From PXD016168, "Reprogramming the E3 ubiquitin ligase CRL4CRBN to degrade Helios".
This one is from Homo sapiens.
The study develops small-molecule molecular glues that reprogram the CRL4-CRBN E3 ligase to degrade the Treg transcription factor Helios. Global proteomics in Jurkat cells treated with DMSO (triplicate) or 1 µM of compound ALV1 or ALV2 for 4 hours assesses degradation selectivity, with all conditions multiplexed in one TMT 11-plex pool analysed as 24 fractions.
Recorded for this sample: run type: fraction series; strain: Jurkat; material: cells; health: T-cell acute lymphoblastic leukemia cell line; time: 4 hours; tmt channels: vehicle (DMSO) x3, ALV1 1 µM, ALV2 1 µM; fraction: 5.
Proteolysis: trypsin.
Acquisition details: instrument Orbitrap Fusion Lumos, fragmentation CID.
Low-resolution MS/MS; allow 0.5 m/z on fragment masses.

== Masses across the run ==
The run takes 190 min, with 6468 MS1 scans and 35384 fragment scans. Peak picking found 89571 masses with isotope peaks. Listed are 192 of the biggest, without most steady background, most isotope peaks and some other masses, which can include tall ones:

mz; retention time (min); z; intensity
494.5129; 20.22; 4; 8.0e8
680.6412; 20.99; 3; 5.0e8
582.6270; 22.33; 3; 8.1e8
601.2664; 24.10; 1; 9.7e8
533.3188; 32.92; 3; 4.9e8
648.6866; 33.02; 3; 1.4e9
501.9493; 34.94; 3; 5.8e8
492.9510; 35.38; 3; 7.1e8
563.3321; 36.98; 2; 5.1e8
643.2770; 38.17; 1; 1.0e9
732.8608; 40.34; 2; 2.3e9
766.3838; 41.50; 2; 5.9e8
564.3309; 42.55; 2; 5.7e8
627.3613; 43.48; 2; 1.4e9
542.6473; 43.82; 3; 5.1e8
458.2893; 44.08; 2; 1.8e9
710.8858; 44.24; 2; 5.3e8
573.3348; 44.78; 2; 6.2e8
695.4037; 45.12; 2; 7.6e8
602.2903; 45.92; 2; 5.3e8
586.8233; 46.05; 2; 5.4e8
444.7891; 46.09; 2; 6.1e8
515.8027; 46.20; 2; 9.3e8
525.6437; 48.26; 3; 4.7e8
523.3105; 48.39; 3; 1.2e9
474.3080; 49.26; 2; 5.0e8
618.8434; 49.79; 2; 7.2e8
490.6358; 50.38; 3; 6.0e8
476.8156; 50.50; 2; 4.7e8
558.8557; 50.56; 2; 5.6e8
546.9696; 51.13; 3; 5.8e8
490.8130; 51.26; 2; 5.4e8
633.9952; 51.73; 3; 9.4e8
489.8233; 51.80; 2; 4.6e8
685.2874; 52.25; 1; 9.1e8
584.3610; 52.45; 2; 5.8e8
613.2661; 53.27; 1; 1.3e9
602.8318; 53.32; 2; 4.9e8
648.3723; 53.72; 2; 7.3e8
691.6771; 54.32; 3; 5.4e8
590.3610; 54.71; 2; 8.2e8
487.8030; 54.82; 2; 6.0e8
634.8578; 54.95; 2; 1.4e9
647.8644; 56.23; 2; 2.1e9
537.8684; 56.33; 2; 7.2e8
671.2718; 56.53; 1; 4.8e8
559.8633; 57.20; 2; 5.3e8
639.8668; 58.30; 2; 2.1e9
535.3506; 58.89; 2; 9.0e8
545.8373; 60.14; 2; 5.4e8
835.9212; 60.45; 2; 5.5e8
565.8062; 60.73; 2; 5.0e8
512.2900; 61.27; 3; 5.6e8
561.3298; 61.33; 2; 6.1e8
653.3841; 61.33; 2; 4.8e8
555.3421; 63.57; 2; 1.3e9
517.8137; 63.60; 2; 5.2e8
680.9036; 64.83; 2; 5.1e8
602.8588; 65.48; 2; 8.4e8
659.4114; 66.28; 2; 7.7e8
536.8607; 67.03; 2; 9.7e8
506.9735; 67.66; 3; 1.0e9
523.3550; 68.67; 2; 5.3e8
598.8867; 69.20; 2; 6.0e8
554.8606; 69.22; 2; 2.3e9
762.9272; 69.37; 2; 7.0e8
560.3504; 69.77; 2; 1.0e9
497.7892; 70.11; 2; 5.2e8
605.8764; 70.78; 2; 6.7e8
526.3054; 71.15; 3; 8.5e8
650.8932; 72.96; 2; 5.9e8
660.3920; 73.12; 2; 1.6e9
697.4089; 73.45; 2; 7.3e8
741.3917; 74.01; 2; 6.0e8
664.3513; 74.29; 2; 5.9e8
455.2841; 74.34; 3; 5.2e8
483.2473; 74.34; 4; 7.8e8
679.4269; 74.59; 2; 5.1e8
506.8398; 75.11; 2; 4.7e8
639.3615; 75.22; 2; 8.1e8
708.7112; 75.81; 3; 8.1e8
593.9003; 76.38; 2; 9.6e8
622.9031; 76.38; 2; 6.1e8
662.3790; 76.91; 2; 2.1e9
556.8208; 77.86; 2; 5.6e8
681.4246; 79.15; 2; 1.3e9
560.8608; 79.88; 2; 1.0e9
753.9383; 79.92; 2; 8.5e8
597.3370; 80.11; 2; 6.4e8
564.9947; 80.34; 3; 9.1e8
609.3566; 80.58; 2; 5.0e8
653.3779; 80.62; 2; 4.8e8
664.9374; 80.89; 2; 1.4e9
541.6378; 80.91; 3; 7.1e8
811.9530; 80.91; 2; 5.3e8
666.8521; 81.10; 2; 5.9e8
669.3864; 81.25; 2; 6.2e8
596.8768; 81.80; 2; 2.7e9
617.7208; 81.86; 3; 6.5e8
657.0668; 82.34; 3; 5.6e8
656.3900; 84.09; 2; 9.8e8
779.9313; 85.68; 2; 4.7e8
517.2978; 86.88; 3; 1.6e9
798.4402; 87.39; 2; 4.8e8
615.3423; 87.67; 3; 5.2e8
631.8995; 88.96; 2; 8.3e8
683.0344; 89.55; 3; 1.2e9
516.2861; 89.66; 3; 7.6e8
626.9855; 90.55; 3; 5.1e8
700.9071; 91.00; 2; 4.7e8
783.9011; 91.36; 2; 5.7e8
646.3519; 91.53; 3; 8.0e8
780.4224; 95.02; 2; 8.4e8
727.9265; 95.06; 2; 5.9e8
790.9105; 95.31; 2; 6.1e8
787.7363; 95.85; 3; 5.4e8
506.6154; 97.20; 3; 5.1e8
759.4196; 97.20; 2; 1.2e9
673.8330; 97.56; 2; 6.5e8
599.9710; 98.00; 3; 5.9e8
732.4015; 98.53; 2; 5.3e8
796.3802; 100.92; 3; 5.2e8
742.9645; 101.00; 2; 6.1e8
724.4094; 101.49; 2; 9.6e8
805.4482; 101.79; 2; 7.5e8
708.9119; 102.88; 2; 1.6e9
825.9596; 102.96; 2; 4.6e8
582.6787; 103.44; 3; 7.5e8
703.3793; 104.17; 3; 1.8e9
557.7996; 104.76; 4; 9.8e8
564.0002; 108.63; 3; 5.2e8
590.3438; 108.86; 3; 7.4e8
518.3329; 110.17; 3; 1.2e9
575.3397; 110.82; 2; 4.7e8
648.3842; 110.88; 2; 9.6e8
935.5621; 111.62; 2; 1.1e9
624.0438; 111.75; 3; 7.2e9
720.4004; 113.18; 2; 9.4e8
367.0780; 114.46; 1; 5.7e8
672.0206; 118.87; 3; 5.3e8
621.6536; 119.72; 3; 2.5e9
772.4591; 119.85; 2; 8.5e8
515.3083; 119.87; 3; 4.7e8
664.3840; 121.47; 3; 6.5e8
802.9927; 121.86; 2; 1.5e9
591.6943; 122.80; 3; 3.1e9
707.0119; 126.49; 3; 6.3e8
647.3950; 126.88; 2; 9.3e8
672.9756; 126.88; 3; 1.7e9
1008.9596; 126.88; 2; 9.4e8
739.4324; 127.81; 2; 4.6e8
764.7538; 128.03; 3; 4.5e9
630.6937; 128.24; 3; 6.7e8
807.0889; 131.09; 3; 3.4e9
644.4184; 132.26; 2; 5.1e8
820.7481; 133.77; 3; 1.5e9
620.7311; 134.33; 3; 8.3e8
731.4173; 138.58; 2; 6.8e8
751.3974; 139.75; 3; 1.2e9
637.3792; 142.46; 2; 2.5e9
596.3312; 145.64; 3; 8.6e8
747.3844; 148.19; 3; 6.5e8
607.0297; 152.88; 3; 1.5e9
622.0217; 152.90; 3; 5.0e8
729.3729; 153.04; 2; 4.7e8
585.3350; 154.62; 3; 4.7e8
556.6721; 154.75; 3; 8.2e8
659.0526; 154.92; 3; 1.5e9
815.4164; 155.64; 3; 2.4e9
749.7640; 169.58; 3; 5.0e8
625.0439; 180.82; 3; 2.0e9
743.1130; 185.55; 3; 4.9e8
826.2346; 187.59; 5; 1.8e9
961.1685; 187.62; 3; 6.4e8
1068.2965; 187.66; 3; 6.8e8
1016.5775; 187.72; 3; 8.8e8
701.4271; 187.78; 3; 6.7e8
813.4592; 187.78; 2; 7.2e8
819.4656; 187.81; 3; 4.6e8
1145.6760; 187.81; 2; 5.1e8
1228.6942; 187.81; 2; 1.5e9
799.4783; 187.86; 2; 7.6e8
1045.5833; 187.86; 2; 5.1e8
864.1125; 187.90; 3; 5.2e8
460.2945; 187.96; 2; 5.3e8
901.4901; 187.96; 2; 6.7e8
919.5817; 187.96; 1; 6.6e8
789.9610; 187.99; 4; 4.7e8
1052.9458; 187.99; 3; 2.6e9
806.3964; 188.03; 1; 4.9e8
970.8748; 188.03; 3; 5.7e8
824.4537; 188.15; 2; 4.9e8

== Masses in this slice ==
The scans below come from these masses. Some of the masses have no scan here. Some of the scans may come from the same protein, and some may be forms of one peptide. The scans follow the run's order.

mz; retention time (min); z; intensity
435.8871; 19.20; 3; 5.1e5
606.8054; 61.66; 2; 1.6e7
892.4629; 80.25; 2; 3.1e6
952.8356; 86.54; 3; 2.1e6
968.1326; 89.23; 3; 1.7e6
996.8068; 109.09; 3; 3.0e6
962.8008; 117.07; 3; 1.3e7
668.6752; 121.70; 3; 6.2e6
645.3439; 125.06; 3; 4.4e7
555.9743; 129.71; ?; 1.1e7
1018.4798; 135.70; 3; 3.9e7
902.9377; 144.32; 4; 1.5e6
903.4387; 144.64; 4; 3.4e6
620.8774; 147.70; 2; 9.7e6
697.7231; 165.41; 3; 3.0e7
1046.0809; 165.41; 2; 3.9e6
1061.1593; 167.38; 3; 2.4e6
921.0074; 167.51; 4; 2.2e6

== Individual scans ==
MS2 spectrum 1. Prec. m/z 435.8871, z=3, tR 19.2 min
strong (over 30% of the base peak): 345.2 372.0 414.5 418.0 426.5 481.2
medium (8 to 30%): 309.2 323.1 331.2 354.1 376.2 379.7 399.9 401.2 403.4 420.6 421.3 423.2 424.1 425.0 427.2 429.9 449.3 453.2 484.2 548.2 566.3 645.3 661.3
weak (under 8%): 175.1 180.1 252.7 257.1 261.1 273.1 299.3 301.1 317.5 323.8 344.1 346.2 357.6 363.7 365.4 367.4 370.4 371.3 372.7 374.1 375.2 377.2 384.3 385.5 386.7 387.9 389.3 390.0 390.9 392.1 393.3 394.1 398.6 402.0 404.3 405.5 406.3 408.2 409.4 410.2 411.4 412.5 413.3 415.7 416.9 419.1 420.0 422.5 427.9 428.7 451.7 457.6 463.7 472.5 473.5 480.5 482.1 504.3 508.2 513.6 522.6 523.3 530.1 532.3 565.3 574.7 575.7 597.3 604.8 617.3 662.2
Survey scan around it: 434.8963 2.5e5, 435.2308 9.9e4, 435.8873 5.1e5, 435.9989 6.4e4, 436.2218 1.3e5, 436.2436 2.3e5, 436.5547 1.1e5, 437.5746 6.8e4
Rank 1: [TMT6plex]-DYHLM[Oxidation]PER, near certain
From: Kelch-like protein 18 (KLHL18, O94889)
Ions assigned: y1 = 175.1 | b3++ = 323.1 | y5++ = 331.2 | b1 = 345.2 | b4++ = 379.7 | y6++ = 399.9 | y3 = 401.2 | y3 M+1 = 402.0 | precursor-H2O+++ = 429.9 | b5++ = 453.2 | y7++ = 481.2 | b2 = 508.2 | y4 = 548.2 | b7++ = 566.3 | b3 = 645.3 | y5 = 661.3 | y5 M+1 = 662.2

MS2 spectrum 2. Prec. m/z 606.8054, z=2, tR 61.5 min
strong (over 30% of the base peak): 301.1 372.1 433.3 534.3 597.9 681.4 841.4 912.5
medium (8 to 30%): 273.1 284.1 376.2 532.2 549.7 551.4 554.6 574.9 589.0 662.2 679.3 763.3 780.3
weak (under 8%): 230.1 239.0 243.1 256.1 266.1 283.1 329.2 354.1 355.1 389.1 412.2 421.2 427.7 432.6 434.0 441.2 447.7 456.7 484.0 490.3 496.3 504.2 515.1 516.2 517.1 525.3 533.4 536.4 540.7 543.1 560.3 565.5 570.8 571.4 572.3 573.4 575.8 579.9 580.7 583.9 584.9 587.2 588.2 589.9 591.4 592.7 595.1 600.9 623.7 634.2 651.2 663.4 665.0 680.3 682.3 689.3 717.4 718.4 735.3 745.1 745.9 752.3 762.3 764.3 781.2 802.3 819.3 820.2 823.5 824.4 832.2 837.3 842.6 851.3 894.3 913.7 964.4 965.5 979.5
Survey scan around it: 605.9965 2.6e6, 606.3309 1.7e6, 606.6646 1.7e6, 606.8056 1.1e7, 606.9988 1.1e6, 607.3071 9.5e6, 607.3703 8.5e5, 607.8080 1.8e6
Rank 1: NWAC[Carbamidomethyl]FTGK[TMT6plex], near certain
From: Dipeptidyl peptidase 1 (CTSC, P53634)
Ions assigned: a2 = 273.1 | b2-H2O = 283.1 | b2-NH3 = 284.1 | b2 = 301.1 | b3-NH3 = 355.1 | b3 = 372.1 | y1 = 376.2 | y5++ = 421.2 | y2 = 433.3 | y6++ = 456.7 | a4 = 504.2 | b4-NH3 = 515.1 | b4-NH3 M+1 = 516.2 | b4 = 532.2 | b4 M+1 = 533.4 | y3 = 534.3 | y7++ = 549.7 | precursor-H2O++ = 597.9 | a5 = 651.2 | b5-NH3 = 662.2 | b5 = 679.3 | b5 M+1 = 680.3 | y4 = 681.4 | y4 M+1 = 682.3 | a6 = 752.3 | b6-H2O = 762.3 | b6-NH3 = 763.3 | b6-NH3 M+1 = 764.3 | b6 = 780.3 | b6 M+1 = 781.2 | b7-NH3 = 820.2 | y5-H2O = 823.5 | b7 = 837.3 | y5 = 841.4 | y5 M+1 = 842.6 | y6-H2O = 894.3 | y6 = 912.5 | y6 M+1 = 913.7

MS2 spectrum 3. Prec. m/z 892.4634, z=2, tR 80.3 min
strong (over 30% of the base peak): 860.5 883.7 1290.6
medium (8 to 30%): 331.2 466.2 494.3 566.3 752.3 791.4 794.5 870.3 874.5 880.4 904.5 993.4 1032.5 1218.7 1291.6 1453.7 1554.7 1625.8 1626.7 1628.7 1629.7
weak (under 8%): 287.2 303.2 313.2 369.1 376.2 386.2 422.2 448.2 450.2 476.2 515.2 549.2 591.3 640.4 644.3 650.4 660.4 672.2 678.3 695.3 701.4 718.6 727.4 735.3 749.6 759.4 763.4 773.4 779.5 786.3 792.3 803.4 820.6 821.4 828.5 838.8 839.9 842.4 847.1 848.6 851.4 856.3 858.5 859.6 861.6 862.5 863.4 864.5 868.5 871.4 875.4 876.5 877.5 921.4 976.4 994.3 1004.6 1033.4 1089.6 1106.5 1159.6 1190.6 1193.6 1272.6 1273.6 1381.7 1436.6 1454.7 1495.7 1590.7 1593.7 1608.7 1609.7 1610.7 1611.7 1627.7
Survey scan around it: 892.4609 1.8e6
Rank 1: [TMT6plex]-TYPSLLQGEYNNR, near certain
From: Cytoskeleton-associated protein 2-like (CKAP2L, Q8IYA6)
Ions assigned: a1 = 303.2 | b1 = 331.2 | a2 = 466.2 | b2-H2O = 476.2 | b2 = 494.3 | y4-NH3 = 549.2 | y4 = 566.3 | b4 = 678.3 | y5 = 695.3 | y12++ = 727.4 | y6-NH3 = 735.3 | y6 = 752.3 | a5 = 763.4 | b5-H2O = 773.4 | b5 = 791.4 | b5 M+1 = 792.3 | y7-H2O = 862.5 | y7-NH3 = 863.4 | y7-NH3 M+1 = 864.5 | y7 = 880.4 | precursor-H2O++ = 883.7 | b6 = 904.5 | y8 = 993.4 | y8 M+1 = 994.3 | a7 = 1004.6 | b7 = 1032.5 | b7 M+1 = 1033.4 | b8 = 1089.6 | y9 = 1106.5 | y10 = 1193.6 | b9 = 1218.7 | y11-H2O = 1272.6 | y11-NH3 = 1273.6 | y11 = 1290.6 | y11 M+1 = 1291.6 | b10 = 1381.7 | y12 = 1453.7 | y12 M+1 = 1454.7 | b11 = 1495.7 | b12 = 1609.7 | b12 M+1 = 1610.7

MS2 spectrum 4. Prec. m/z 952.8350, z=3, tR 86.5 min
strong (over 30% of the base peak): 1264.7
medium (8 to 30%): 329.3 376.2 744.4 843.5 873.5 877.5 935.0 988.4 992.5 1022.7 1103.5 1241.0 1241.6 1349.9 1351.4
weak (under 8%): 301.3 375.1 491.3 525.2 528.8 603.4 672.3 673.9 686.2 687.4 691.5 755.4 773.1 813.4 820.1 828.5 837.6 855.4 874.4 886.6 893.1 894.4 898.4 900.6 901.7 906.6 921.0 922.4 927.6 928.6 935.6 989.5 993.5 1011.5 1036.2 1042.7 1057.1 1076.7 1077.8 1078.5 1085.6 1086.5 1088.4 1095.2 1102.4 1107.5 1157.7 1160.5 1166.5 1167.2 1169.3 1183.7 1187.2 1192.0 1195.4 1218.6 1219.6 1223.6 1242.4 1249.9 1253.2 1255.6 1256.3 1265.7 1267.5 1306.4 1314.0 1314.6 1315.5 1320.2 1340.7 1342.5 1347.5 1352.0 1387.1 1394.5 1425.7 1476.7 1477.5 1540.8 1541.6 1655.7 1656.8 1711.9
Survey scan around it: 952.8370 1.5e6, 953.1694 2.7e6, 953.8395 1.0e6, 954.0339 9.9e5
Rank 1: [TMT6plex]-VPVC[Carbamidomethyl]QPLK[TMT6plex]EEDDDEGPVDK[TMT6plex], near certain
From: Zinc finger protein 687 (ZNF687, Q8N1G0)
Ions assigned: a1 = 301.3 | b1 = 329.3 | y1 = 376.2 | y2 = 491.3 | y4 = 687.4 | y5 = 744.4 | b9++ = 755.4 | b10++ = 820.1 | y18+++ = 843.5 | y6-H2O = 855.4 | y6 = 873.5 | y6 M+1 = 874.4 | b11++ = 877.5 | b12++ = 935.0 | y7 = 988.4 | y7 M+1 = 989.5 | b13++ = 992.5 | y14++ = 1022.7 | b14++ = 1057.1 | y8 = 1103.5 | y16++ = 1166.5 | b17++ = 1183.7 | y9 = 1218.6 | y9 M+1 = 1219.6 | b18++ = 1241.0 | y18-H2O++ = 1255.6 | y18++ = 1264.7 | y10 = 1347.5 | y11 = 1476.7

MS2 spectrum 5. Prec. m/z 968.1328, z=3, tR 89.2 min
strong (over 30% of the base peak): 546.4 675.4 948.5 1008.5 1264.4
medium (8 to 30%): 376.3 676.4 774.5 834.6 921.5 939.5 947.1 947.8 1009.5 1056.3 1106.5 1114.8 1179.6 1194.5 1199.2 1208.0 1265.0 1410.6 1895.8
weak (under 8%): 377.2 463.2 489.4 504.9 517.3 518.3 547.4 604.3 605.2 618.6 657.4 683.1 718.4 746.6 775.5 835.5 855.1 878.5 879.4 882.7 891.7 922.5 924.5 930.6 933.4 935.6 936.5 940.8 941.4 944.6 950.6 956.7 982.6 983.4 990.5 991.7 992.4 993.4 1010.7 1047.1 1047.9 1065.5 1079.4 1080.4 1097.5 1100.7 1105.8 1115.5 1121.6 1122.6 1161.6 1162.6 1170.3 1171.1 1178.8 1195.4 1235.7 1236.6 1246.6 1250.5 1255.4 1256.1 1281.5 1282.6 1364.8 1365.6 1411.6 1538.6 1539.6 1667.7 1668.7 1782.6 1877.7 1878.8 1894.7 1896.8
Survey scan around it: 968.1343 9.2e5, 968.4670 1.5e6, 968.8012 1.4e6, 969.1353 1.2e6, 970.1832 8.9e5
Rank 1: [TMT6plex]-SSLSNC[Carbamidomethyl]NSDSEQENISM[Oxidation]VEGLK[TMT6plex], near certain
From: SHC SH2 domain-binding protein 1 (SHCBP1, Q8NEM2)
Ions assigned: y1 = 376.3 | y1 M+1 = 377.2 | b3 = 517.3 | b3 M+1 = 518.3 | y3 = 546.4 | y3 M+1 = 547.4 | b4 = 604.3 | y4-H2O = 657.4 | y4 = 675.4 | y4 M+1 = 676.4 | b5 = 718.4 | y5 = 774.5 | y5 M+1 = 775.5 | b13++ = 834.6 | y13++ = 855.1 | b6 = 878.5 | b6 M+1 = 879.4 | y6 = 921.5 | y15-H2O++ = 947.1 | b15++ = 947.8 | y7-H2O = 990.5 | b7 = 992.4 | b7 M+1 = 993.4 | y7 = 1008.5 | y7 M+1 = 1009.5 | b17-H2O++ or b17-NH3++ = 1056.3 | b8 = 1079.4 | b18++ = 1114.8 | y8 = 1121.6 | y8 M+1 = 1122.6 | b9 = 1194.5 | b9 M+1 = 1195.4 | b20++ = 1208.0 | y9 = 1235.7 | b21++ = 1264.4 | b10 = 1281.5 | b10 M+1 = 1282.6 | y10 = 1364.8 | b11 = 1410.6 | b11 M+1 = 1411.6 | b12 = 1538.6 | b13 = 1667.7

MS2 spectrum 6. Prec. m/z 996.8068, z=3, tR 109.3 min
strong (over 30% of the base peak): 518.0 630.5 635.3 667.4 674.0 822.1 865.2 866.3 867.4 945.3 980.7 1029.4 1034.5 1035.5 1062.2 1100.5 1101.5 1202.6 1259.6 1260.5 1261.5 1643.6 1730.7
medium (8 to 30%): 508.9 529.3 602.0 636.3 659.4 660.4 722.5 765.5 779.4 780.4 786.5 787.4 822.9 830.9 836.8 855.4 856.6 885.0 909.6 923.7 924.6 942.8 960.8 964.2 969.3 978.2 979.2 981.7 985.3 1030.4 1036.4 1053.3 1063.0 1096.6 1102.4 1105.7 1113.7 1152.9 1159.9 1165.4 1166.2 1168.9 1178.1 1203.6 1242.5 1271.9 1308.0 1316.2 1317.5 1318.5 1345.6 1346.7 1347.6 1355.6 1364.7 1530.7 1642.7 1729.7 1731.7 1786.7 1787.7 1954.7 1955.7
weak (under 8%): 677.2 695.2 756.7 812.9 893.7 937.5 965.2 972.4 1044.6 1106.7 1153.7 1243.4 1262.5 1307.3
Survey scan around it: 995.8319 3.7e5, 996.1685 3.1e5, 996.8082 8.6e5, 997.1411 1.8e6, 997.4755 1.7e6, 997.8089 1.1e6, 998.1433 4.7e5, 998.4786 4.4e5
Rank 1: [TMT6plex]-ELGPC[Carbamidomethyl]GGEAC[Carbamidomethyl]GPDLSGPAPASGSPYLSR, near certain
From: Serine/threonine-protein kinase LMTK2 (LMTK2, Q8IWU2)
Ions assigned: y10++ = 518.0 | b3 = 529.3 | y13++ = 630.5 | y5 = 635.3 | y5 M+1 = 636.3 | y14++ = 674.0 | y6 = 722.5 | y7 = 779.4 | y7 M+1 = 780.4 | b5 = 786.5 | b5 M+1 = 787.4 | b14-H2O++ = 812.9 | b14++ = 822.1 | y17++ = 836.8 | y18++ or b15++ = 865.2 | y8 = 866.3 | y8 M+1 = 867.4 | b16-H2O++ = 885.0 | b16++ = 893.7 | y9 = 937.5 | b17++ = 942.8 | y19++ = 945.3 | b18++ = 978.2 | y20++ = 980.7 | b8 = 1029.4 | b8 M+1 = 1030.4 | y10 = 1034.5 | y10 M+1 = 1035.5 | b20++ = 1062.2 | b21-H2O++ = 1096.6 | b9 = 1100.5 | b9 M+1 = 1101.5 | y12 = 1202.6 | y12 M+1 = 1203.6 | b10-H2O or y13-NH3 = 1242.5 | y13 = 1259.6 | b10 = 1260.5 | b10 M+1 = 1261.5 | b25++ = 1308.0 | b11 = 1317.5 | b11 M+1 = 1318.5 | y14 = 1346.7 | b14 = 1642.7 | b14 M+1 = 1643.6 | b15 = 1729.7 | b15 M+1 = 1730.7 | b16 = 1786.7 | b18 = 1954.7

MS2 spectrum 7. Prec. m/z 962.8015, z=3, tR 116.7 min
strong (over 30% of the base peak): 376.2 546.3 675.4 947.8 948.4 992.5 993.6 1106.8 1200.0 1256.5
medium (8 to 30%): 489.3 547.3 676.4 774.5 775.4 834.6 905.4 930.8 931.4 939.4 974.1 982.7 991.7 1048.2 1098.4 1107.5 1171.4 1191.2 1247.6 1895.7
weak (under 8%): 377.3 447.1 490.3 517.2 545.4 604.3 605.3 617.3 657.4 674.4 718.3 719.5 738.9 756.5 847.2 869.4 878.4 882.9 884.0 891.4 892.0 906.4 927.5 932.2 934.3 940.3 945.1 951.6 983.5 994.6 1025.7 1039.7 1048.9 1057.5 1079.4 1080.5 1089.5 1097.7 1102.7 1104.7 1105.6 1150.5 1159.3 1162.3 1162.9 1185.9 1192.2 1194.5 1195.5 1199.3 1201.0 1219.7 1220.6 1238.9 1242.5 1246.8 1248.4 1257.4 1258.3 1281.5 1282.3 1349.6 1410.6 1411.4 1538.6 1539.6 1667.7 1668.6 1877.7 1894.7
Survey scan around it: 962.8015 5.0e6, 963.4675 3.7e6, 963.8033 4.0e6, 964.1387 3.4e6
Compared with scan 5, the neutral mass is about 15.99 Da lighter. Shared peaks include scan 5's b11, b12, b13, b13++, y1, y3, y4 and y5. Shifted by that mass, divided by the ion's charge: scan 5's b18++ to 1106.8, b20++ to 1200.0, b21++ to 1256.5, y6 to 905.4, y7 to 992.5.
Rank 1: [TMT6plex]-SSLSNC[Carbamidomethyl]NSDSEQENISMVEGLK[TMT6plex], near certain
From: SHC SH2 domain-binding protein 1 (SHCBP1, Q8NEM2)
Ions assigned: y1 = 376.2 | y1 M+1 = 377.3 | y2 = 489.3 | y2 M+1 = 490.3 | b3 = 517.2 | y3 = 546.3 | y3 M+1 = 547.3 | b4 = 604.3 | y4-H2O = 657.4 | y4 = 675.4 | y4 M+1 = 676.4 | b5 = 718.3 | y11++ = 738.9 | y5-H2O = 756.5 | y5 = 774.5 | y5 M+1 = 775.4 | b13++ = 834.6 | b6 = 878.4 | b14++ = 891.4 | y6 = 905.4 | y6 M+1 = 906.4 | b15++ or y15++ = 947.8 | b16++ = 991.7 | y7 = 992.5 | y7 M+1 = 993.6 | b17-H2O++ = 1048.2 | b8 = 1079.4 | b8 M+1 = 1080.5 | y8 = 1105.6 | b18++ = 1106.8 | b19++ = 1171.4 | b9 = 1194.5 | b9 M+1 = 1195.5 | b20++ = 1200.0 | y9 = 1219.7 | b21++ = 1256.5 | b10 = 1281.5 | b11 = 1410.6 | b11 M+1 = 1411.4 | b12 = 1538.6 | b12 M+1 = 1539.6 | b13 = 1667.7 | b13 M+1 = 1668.6 | b15 = 1894.7

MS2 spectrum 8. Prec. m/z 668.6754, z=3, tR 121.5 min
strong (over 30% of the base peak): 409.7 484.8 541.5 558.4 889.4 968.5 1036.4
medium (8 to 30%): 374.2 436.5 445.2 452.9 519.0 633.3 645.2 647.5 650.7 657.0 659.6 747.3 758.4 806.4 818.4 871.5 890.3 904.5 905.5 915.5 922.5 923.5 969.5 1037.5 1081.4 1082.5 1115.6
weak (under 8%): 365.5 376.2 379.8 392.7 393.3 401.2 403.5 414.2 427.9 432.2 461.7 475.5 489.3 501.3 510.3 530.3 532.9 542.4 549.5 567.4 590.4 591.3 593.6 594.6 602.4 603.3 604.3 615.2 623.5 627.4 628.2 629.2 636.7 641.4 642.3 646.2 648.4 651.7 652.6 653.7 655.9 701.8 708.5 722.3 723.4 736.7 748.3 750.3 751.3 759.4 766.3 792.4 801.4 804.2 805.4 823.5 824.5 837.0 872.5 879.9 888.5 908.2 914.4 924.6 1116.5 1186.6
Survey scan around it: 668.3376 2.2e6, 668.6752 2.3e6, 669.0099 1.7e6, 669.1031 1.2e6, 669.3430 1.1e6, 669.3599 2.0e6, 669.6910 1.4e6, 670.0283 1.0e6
Rank 1: [TMT6plex]-DSSNNAAFPILDHFAR, near certain
From: Serine/threonine-protein kinase LMTK2 (LMTK2, Q8IWU2)
Ions assigned: b5++ = 374.2 | y3-NH3 = 376.2 | y3 = 393.3 | b6++ = 409.7 | b2 = 432.2 | b7++ = 445.2 | y8++ = 484.8 | y4 = 530.3 | y9++ = 558.4 | b4 = 633.3 | y5 = 645.2 | y5 M+1 = 646.2 | b5 = 747.3 | b5 M+1 = 748.3 | y6 = 758.4 | y6 M+1 = 759.4 | b13++ = 806.4 | b6 = 818.4 | y7 = 871.5 | y7 M+1 = 872.5 | b14++ = 879.9 | b7 = 889.4 | b7 M+1 = 890.3 | b15++ = 915.5 | y8 = 968.5 | y8 M+1 = 969.5 | b8 = 1036.4 | b8 M+1 = 1037.5 | y9 = 1115.6 | y10 = 1186.6

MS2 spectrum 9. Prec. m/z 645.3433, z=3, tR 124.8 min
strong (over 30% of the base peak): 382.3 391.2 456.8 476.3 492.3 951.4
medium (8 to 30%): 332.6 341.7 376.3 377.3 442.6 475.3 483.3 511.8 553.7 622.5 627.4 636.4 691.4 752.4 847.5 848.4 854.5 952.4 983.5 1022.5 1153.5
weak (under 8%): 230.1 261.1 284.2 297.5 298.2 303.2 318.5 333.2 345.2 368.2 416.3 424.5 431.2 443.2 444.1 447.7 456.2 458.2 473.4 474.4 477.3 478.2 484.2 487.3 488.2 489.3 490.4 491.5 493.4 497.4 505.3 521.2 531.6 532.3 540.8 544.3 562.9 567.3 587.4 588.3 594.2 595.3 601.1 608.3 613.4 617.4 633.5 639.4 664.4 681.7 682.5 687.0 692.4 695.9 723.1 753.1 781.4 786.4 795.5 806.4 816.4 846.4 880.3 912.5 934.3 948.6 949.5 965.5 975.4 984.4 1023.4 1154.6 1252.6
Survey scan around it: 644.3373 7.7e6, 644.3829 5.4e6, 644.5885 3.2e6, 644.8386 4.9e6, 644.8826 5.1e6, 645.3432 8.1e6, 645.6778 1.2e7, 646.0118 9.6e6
Rank 1: [TMT6plex]-DLHSVMAPYFLQQR, near certain
From: Polyamine-modulated factor 1 (PMF1, Q6P1K2)
Ions assigned: y2 = 303.2 | b4++ = 341.7 | b1 = 345.2 | b5++ = 391.2 | y3 = 431.2 | b6++ = 456.8 | b2 = 458.2 | y7++ = 476.3 | b7-H2O++ = 483.3 | b7++ = 492.3 | y8++ = 511.8 | b8++ = 540.8 | y4 = 544.3 | b3 = 595.3 | b9++ = 622.5 | y5 = 691.4 | y5 M+1 = 692.4 | b10++ = 695.9 | b11++ = 752.4 | b5 = 781.4 | y13++ = 795.5 | y6 = 854.5 | b6 = 912.5 | y7 = 951.4 | y7 M+1 = 952.4 | b7-H2O = 965.5 | b7 = 983.5 | b7 M+1 = 984.4 | y8 = 1022.5 | y8 M+1 = 1023.4 | y9 = 1153.5 | y9 M+1 = 1154.6 | y10 = 1252.6

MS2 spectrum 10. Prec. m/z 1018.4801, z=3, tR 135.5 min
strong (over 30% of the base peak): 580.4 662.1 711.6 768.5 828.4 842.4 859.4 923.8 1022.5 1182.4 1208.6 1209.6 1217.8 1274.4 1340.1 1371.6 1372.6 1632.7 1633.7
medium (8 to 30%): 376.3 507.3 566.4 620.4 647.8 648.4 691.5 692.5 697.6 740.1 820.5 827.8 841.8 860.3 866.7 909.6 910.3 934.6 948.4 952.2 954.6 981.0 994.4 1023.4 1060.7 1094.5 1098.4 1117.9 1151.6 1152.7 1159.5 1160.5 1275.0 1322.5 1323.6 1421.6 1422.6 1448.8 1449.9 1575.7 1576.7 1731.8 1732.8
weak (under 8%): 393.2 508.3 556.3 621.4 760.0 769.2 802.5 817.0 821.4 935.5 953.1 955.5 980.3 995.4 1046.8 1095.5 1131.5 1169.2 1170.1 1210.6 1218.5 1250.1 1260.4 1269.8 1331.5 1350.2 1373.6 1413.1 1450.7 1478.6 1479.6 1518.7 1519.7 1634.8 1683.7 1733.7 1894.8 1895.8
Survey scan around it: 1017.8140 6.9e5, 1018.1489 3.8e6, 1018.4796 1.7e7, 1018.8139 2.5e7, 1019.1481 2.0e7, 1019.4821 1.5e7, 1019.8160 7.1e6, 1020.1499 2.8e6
Rank 1: [TMT6plex]-YYSSEYHYVGGFYGGC[Carbamidomethyl]NEALMK[TMT6plex], near certain
From: Dipeptidyl peptidase 1 (CTSC, P53634)
Ions assigned: y1 = 376.3 | b1 = 393.2 | y2 = 507.3 | y2 M+1 = 508.3 | b2 = 556.3 | b7++ = 580.4 | y3 = 620.4 | y3 M+1 = 621.4 | b8++ = 662.1 | y4 = 691.5 | y4 M+1 = 692.5 | b9++ = 711.6 | b10++ = 740.1 | b11++ = 768.5 | y5-H2O = 802.5 | y13++ = 817.0 | y5 = 820.5 | y5 M+1 = 821.4 | b12++ = 841.8 | b5 = 859.4 | b5 M+1 = 860.3 | y14++ = 866.7 | b13++ = 923.8 | y6 = 934.6 | y6 M+1 = 935.5 | y15++ = 948.4 | b14++ = 952.2 | b15++ = 980.3 | b6 = 1022.5 | b6 M+1 = 1023.4 | b16++ = 1060.7 | y7 = 1094.5 | y7 M+1 = 1095.5 | y17++ = 1098.4 | b17++ = 1117.9 | a7 = 1131.5 | y8 = 1151.6 | y8 M+1 = 1152.7 | b7 = 1159.5 | b7 M+1 = 1160.5 | b18++ = 1182.4 | y9 = 1208.6 | y9 M+1 = 1209.6 | b19++ = 1217.8 | b20++ = 1274.4 | b8 = 1322.5 | b8 M+1 = 1323.6 | b21++ = 1340.1 | y10 = 1371.6 | y10 M+1 = 1372.6 | b9 = 1421.6 | b9 M+1 = 1422.6 | b10 = 1478.6 | b10 M+1 = 1479.6 | y11 = 1518.7 | y11 M+1 = 1519.7 | y12 = 1575.7 | y12 M+1 = 1576.7 | y13 = 1632.7 | y13 M+1 = 1633.7 | y14 = 1731.8 | y14 M+1 = 1732.8 | y15 = 1894.8

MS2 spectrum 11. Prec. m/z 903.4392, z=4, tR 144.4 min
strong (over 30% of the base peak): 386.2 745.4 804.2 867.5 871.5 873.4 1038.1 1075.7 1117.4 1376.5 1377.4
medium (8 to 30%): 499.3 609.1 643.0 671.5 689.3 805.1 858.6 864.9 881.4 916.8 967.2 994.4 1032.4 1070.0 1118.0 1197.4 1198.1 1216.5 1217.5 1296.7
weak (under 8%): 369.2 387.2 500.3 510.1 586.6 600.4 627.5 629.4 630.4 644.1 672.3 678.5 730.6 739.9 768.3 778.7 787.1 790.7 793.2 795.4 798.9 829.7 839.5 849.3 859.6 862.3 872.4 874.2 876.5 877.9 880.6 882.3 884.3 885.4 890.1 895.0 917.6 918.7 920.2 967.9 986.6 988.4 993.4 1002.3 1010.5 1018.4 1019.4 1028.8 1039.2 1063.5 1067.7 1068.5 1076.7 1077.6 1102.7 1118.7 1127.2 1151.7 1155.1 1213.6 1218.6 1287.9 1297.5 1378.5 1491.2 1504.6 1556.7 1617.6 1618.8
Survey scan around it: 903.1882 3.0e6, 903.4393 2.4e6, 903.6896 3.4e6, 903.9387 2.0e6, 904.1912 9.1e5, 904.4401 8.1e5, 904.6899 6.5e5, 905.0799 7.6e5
Rank 1: [TMT6plex]-AGMAAHFQQLGPPAPGATSNVC[Carbamidomethyl]PTC[Carbamidomethyl]PMMLPNR picked at isotope +2, very likely; alternatively [TMT6plex]-AGMAAHFQQLGPPAPGATSN[Deamidated]VC[Carbamidomethyl]PTC[Carbamidomethyl]PMMLPNR picked at isotope +1, long shot
Deamidation and a 13C precursor both add about 1 Da.
From: Zinc finger protein 687 (ZNF687, Q8N1G0)
Ions assigned for the first candidate: y3-NH3 = 369.2 | y3 = 386.2 | y3 M+1 = 387.2 | y4 = 499.3 | y4 M+1 = 500.3 | y10++ = 609.1 | y5 = 630.4 | b10++ = 643.0 | b11++ = 671.5 | y11++ = 689.3 | b14++ = 804.2 | y7 = 858.6 | y7 M+1 = 859.6 | b16++ = 881.4 | b17++ = 916.8 | b18++ = 967.2 | b19++ = 1010.5 | y8 = 1018.4 | b20++ = 1067.7 | b21++ = 1117.4 | b22++ = 1197.4 | y10 = 1216.5 | y10 M+1 = 1217.5 | y11 or b25++ = 1376.5

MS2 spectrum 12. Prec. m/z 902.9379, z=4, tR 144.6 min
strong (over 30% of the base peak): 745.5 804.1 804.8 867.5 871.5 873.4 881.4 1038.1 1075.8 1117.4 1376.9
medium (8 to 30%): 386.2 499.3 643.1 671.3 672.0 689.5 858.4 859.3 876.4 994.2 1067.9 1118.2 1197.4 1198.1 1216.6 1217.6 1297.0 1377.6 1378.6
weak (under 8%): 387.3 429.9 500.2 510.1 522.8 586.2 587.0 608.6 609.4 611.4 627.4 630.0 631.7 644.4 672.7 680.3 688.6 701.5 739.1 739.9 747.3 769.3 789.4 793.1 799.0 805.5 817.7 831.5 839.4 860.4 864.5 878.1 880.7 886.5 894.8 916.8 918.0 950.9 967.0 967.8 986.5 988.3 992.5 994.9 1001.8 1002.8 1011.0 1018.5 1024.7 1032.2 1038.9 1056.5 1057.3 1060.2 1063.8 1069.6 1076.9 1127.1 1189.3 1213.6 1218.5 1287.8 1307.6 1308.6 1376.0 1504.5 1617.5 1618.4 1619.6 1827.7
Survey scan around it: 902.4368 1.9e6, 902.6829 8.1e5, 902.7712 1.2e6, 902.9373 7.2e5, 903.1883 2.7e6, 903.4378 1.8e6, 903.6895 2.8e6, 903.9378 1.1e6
Rank 1: [TMT6plex]-AGMAAHFQQLGPPAPGATSNVC[Carbamidomethyl]PTC[Carbamidomethyl]PMMLPNR, near certain
From: Zinc finger protein 687 (ZNF687, Q8N1G0)
Ions assigned: y3 = 386.2 | y3 M+1 = 387.3 | y4 = 499.3 | y4 M+1 = 500.2 | b10++ = 643.1 | b11++ = 671.3 | b14++ = 804.1 | y7 = 858.4 | y7 M+1 = 859.3 | b16++ = 881.4 | b18++ = 967.0 | y8 = 1018.5 | b20++ = 1067.9 | b21++ = 1117.4 | b22++ = 1197.4 | y10 = 1216.6

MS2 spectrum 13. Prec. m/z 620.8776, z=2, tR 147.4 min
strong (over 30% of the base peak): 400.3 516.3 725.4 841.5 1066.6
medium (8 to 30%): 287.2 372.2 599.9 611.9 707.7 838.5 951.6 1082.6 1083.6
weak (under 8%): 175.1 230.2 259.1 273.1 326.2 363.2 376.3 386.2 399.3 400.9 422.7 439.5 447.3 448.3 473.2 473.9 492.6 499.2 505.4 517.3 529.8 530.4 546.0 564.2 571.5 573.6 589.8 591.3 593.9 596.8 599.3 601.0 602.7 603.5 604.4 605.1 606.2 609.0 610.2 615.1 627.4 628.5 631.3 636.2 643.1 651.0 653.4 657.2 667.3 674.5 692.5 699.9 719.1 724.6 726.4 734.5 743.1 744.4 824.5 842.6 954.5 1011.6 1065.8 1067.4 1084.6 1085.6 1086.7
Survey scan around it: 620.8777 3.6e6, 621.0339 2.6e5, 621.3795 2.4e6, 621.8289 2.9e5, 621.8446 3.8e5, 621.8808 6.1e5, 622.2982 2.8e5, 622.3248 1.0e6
Rank 1: [TMT6plex]-GIPLDLLDR, very likely; alternatively [TMT6plex]-GIPIDLLDR, long shot
These differ only by I and L, which have the same mass.
From: RuvB-like 2 (RUVBL2, Q9Y230) (or a close relative)
Ions assigned for the first candidate: a1 = 259.1 | y2-NH3 = 273.1 | b1 = 287.2 | a2 = 372.2 | y3-NH3 = 386.2 | b2 = 400.3 | y4-NH3 = 499.2 | y4 = 516.3 | y4 M+1 = 517.3 | precursor-H2O++ = 611.9 | y5 = 631.3 | b5 = 725.4 | b6 = 838.5 | y7 = 841.5 | y7 M+1 = 842.6 | b7 = 951.6 | y8 = 954.5 | b8 = 1066.6 | b8 M+1 = 1067.4

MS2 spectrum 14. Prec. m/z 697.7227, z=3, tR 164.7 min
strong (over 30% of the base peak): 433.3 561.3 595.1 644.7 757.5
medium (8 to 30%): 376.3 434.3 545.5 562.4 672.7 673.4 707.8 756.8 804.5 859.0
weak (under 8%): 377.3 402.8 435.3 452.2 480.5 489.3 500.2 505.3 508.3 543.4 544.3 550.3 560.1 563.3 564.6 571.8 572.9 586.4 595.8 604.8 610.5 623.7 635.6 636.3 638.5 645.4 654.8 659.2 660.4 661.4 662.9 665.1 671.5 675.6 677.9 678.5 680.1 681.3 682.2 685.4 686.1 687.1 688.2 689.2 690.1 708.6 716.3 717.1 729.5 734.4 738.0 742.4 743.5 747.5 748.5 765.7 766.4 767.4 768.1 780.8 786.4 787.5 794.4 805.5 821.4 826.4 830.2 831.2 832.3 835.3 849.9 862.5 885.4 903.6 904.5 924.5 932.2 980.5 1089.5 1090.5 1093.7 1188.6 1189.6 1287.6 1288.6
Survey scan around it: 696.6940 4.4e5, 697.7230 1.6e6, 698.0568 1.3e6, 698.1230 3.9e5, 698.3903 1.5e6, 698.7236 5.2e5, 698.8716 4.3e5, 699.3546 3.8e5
Rank 1: [TMT6plex]-TLQQMEEVVGSVQGK[TMT6plex], near certain
From: Tetratricopeptide repeat protein 5 (TTC5, Q8N0Z6)
Ions assigned: y1 = 376.3 | y1 M+1 = 377.3 | y2 = 433.3 | y2 M+1 = 434.3 | y3-H2O = 543.4 | b7++ = 545.5 | y3 = 561.3 | y3 M+1 = 562.4 | b8++ = 595.1 | b9++ = 644.7 | y4 = 660.4 | y4 M+1 = 661.4 | b10++ = 672.7 | b11-H2O++ or b11-NH3++ = 707.8 | y5 = 747.5 | y5 M+1 = 748.5 | b12-H2O++ = 756.8 | y6-H2O = 786.4 | y6 = 804.5 | b7 = 1089.5 | b8 = 1188.6 | b9 = 1287.6

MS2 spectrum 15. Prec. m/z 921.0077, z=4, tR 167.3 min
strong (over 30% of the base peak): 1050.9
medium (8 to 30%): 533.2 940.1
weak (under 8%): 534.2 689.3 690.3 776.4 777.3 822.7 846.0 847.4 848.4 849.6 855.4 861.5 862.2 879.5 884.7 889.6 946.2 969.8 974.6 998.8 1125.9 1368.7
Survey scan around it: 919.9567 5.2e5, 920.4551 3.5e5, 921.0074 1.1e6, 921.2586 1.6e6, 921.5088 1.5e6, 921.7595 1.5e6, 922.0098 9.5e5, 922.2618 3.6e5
Rank 1: [TMT6plex]-VETPLLLVVNGK[TMT6plex]PQGSSSQAVATVASRPQC[Carbamidomethyl]E, toss-up
From: Tetratricopeptide repeat protein 5 (TTC5, Q8N0Z6), if the peptide is right
Ions assigned: y4 = 533.2 | y4 M+1 = 534.2 | y5 = 689.3 | y5 M+1 = 690.3 | y6 = 776.4 | y6 M+1 = 777.3 | y7 = 847.4 | y7 M+1 = 848.4 | b12++ = 861.5

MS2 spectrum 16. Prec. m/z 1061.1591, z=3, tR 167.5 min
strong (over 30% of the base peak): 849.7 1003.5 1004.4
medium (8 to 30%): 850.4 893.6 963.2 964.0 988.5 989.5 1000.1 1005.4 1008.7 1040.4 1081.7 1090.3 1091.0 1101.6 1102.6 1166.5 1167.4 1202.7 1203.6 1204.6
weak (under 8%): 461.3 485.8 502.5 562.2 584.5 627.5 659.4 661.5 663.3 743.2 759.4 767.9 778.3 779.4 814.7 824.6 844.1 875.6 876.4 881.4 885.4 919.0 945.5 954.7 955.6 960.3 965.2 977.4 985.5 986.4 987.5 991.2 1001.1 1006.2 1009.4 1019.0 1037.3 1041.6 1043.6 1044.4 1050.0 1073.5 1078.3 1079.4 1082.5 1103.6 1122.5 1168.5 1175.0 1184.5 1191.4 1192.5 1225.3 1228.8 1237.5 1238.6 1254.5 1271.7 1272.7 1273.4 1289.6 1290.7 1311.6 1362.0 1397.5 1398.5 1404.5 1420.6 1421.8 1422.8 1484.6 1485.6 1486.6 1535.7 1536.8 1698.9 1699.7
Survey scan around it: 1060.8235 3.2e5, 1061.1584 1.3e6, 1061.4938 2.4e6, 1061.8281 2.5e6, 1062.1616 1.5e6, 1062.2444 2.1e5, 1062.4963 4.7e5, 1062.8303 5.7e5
Rank 1: [TMT6plex]-TSQIDTLLTSMNYSC[Carbamidomethyl]AYPQDTTGNDR, near certain
From: RPA-related protein RADX (RADX, Q6NSI4)
Ions assigned: y4 = 461.3 | y5 = 562.2 | b4 = 659.4 | y6 = 663.3 | y7 = 778.3 | y7 M+1 = 779.4 | b13++ = 849.7 | b6 = 875.6 | b6 M+1 = 876.4 | y15++ = 881.4 | b15-H2O++ = 964.0 | y9-NH3 = 986.4 | y9-NH3 M+1 = 987.5 | b7 = 988.5 | y9 = 1003.5 | y9 M+1 = 1004.4 | b16++ = 1008.7 | b17++ = 1090.3 | b8 = 1101.6 | b8 M+1 = 1102.6 | y10 = 1166.5 | y10 M+1 = 1167.4 | b9 = 1202.7 | y11 = 1237.5 | b10-H2O = 1271.7 | b10 = 1289.6 | y12 = 1397.5 | b11 = 1420.6 | b11 M+1 = 1421.8 | y13 = 1484.6

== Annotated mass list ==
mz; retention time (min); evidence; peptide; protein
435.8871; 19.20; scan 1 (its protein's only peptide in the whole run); [TMT6plex]-DYHLM[Oxidation]PER; KLHL18 (rests on one peptide)
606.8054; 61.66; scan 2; NWAC[Carbamidomethyl]FTGK[TMT6plex]; CTSC
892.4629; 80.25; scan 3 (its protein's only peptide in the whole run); [TMT6plex]-TYPSLLQGEYNNR; CKAP2L (rests on one peptide)
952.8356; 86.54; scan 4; [TMT6plex]-VPVC[Carbamidomethyl]QPLK[TMT6plex]EEDDDEGPVDK[TMT6plex]; ZNF687
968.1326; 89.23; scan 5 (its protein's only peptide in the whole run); [TMT6plex]-SSLSNC[Carbamidomethyl]NSDSEQENISM[Oxidation]VEGLK[TMT6plex]; SHCBP1 (rests on one peptide)
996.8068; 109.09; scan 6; [TMT6plex]-ELGPC[Carbamidomethyl]GGEAC[Carbamidomethyl]GPDLSGPAPASGSPYLSR; LMTK2
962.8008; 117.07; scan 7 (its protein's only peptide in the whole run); [TMT6plex]-SSLSNC[Carbamidomethyl]NSDSEQENISMVEGLK[TMT6plex]; SHCBP1 (rests on one peptide)
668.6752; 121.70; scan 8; [TMT6plex]-DSSNNAAFPILDHFAR; LMTK2
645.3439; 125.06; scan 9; [TMT6plex]-DLHSVMAPYFLQQR; PMF1
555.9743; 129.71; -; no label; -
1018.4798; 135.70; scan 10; [TMT6plex]-YYSSEYHYVGGFYGGC[Carbamidomethyl]NEALMK[TMT6plex]; CTSC
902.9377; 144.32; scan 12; [TMT6plex]-AGMAAHFQQLGPPAPGATSNVC[Carbamidomethyl]PTC[Carbamidomethyl]PMMLPNR; ZNF687
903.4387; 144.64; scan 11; [TMT6plex]-AGMAAHFQQLGPPAPGATSNVC[Carbamidomethyl]PTC[Carbamidomethyl]PMMLPNR picked at isotope +2; ZNF687
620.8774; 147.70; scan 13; [TMT6plex]-GIPLDLLDR; RUVBL2 (or a close relative)
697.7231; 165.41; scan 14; [TMT6plex]-TLQQMEEVVGSVQGK[TMT6plex]; TTC5
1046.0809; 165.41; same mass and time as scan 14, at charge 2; [TMT6plex]-TLQQMEEVVGSVQGK[TMT6plex]; TTC5
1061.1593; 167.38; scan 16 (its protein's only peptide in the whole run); [TMT6plex]-TSQIDTLLTSMNYSC[Carbamidomethyl]AYPQDTTGNDR; RADX (rests on one peptide)
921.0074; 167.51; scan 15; [TMT6plex]-VETPLLLVVNGK[TMT6plex]PQGSSSQAVATVASRPQC[Carbamidomethyl]E (uncertain); TTC5, if the peptide is right

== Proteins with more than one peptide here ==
- Scans 2 and 10: 2 peptides of Dipeptidyl peptidase 1 (CTSC, P53634). These scans cover residues 133-140 and 340-361 of its 463 residues.
- Scans 4, 11 and 12: 2 peptides of Zinc finger protein 687 (ZNF687, Q8N1G0). These scans cover residues 278-296 and 686-717 of its 1237 residues.
- Scans 6 and 8: 2 peptides of Serine/threonine-protein kinase LMTK2 (LMTK2, Q8IWU2). These scans cover residues 437-452 and 1375-1402 of its 1503 residues.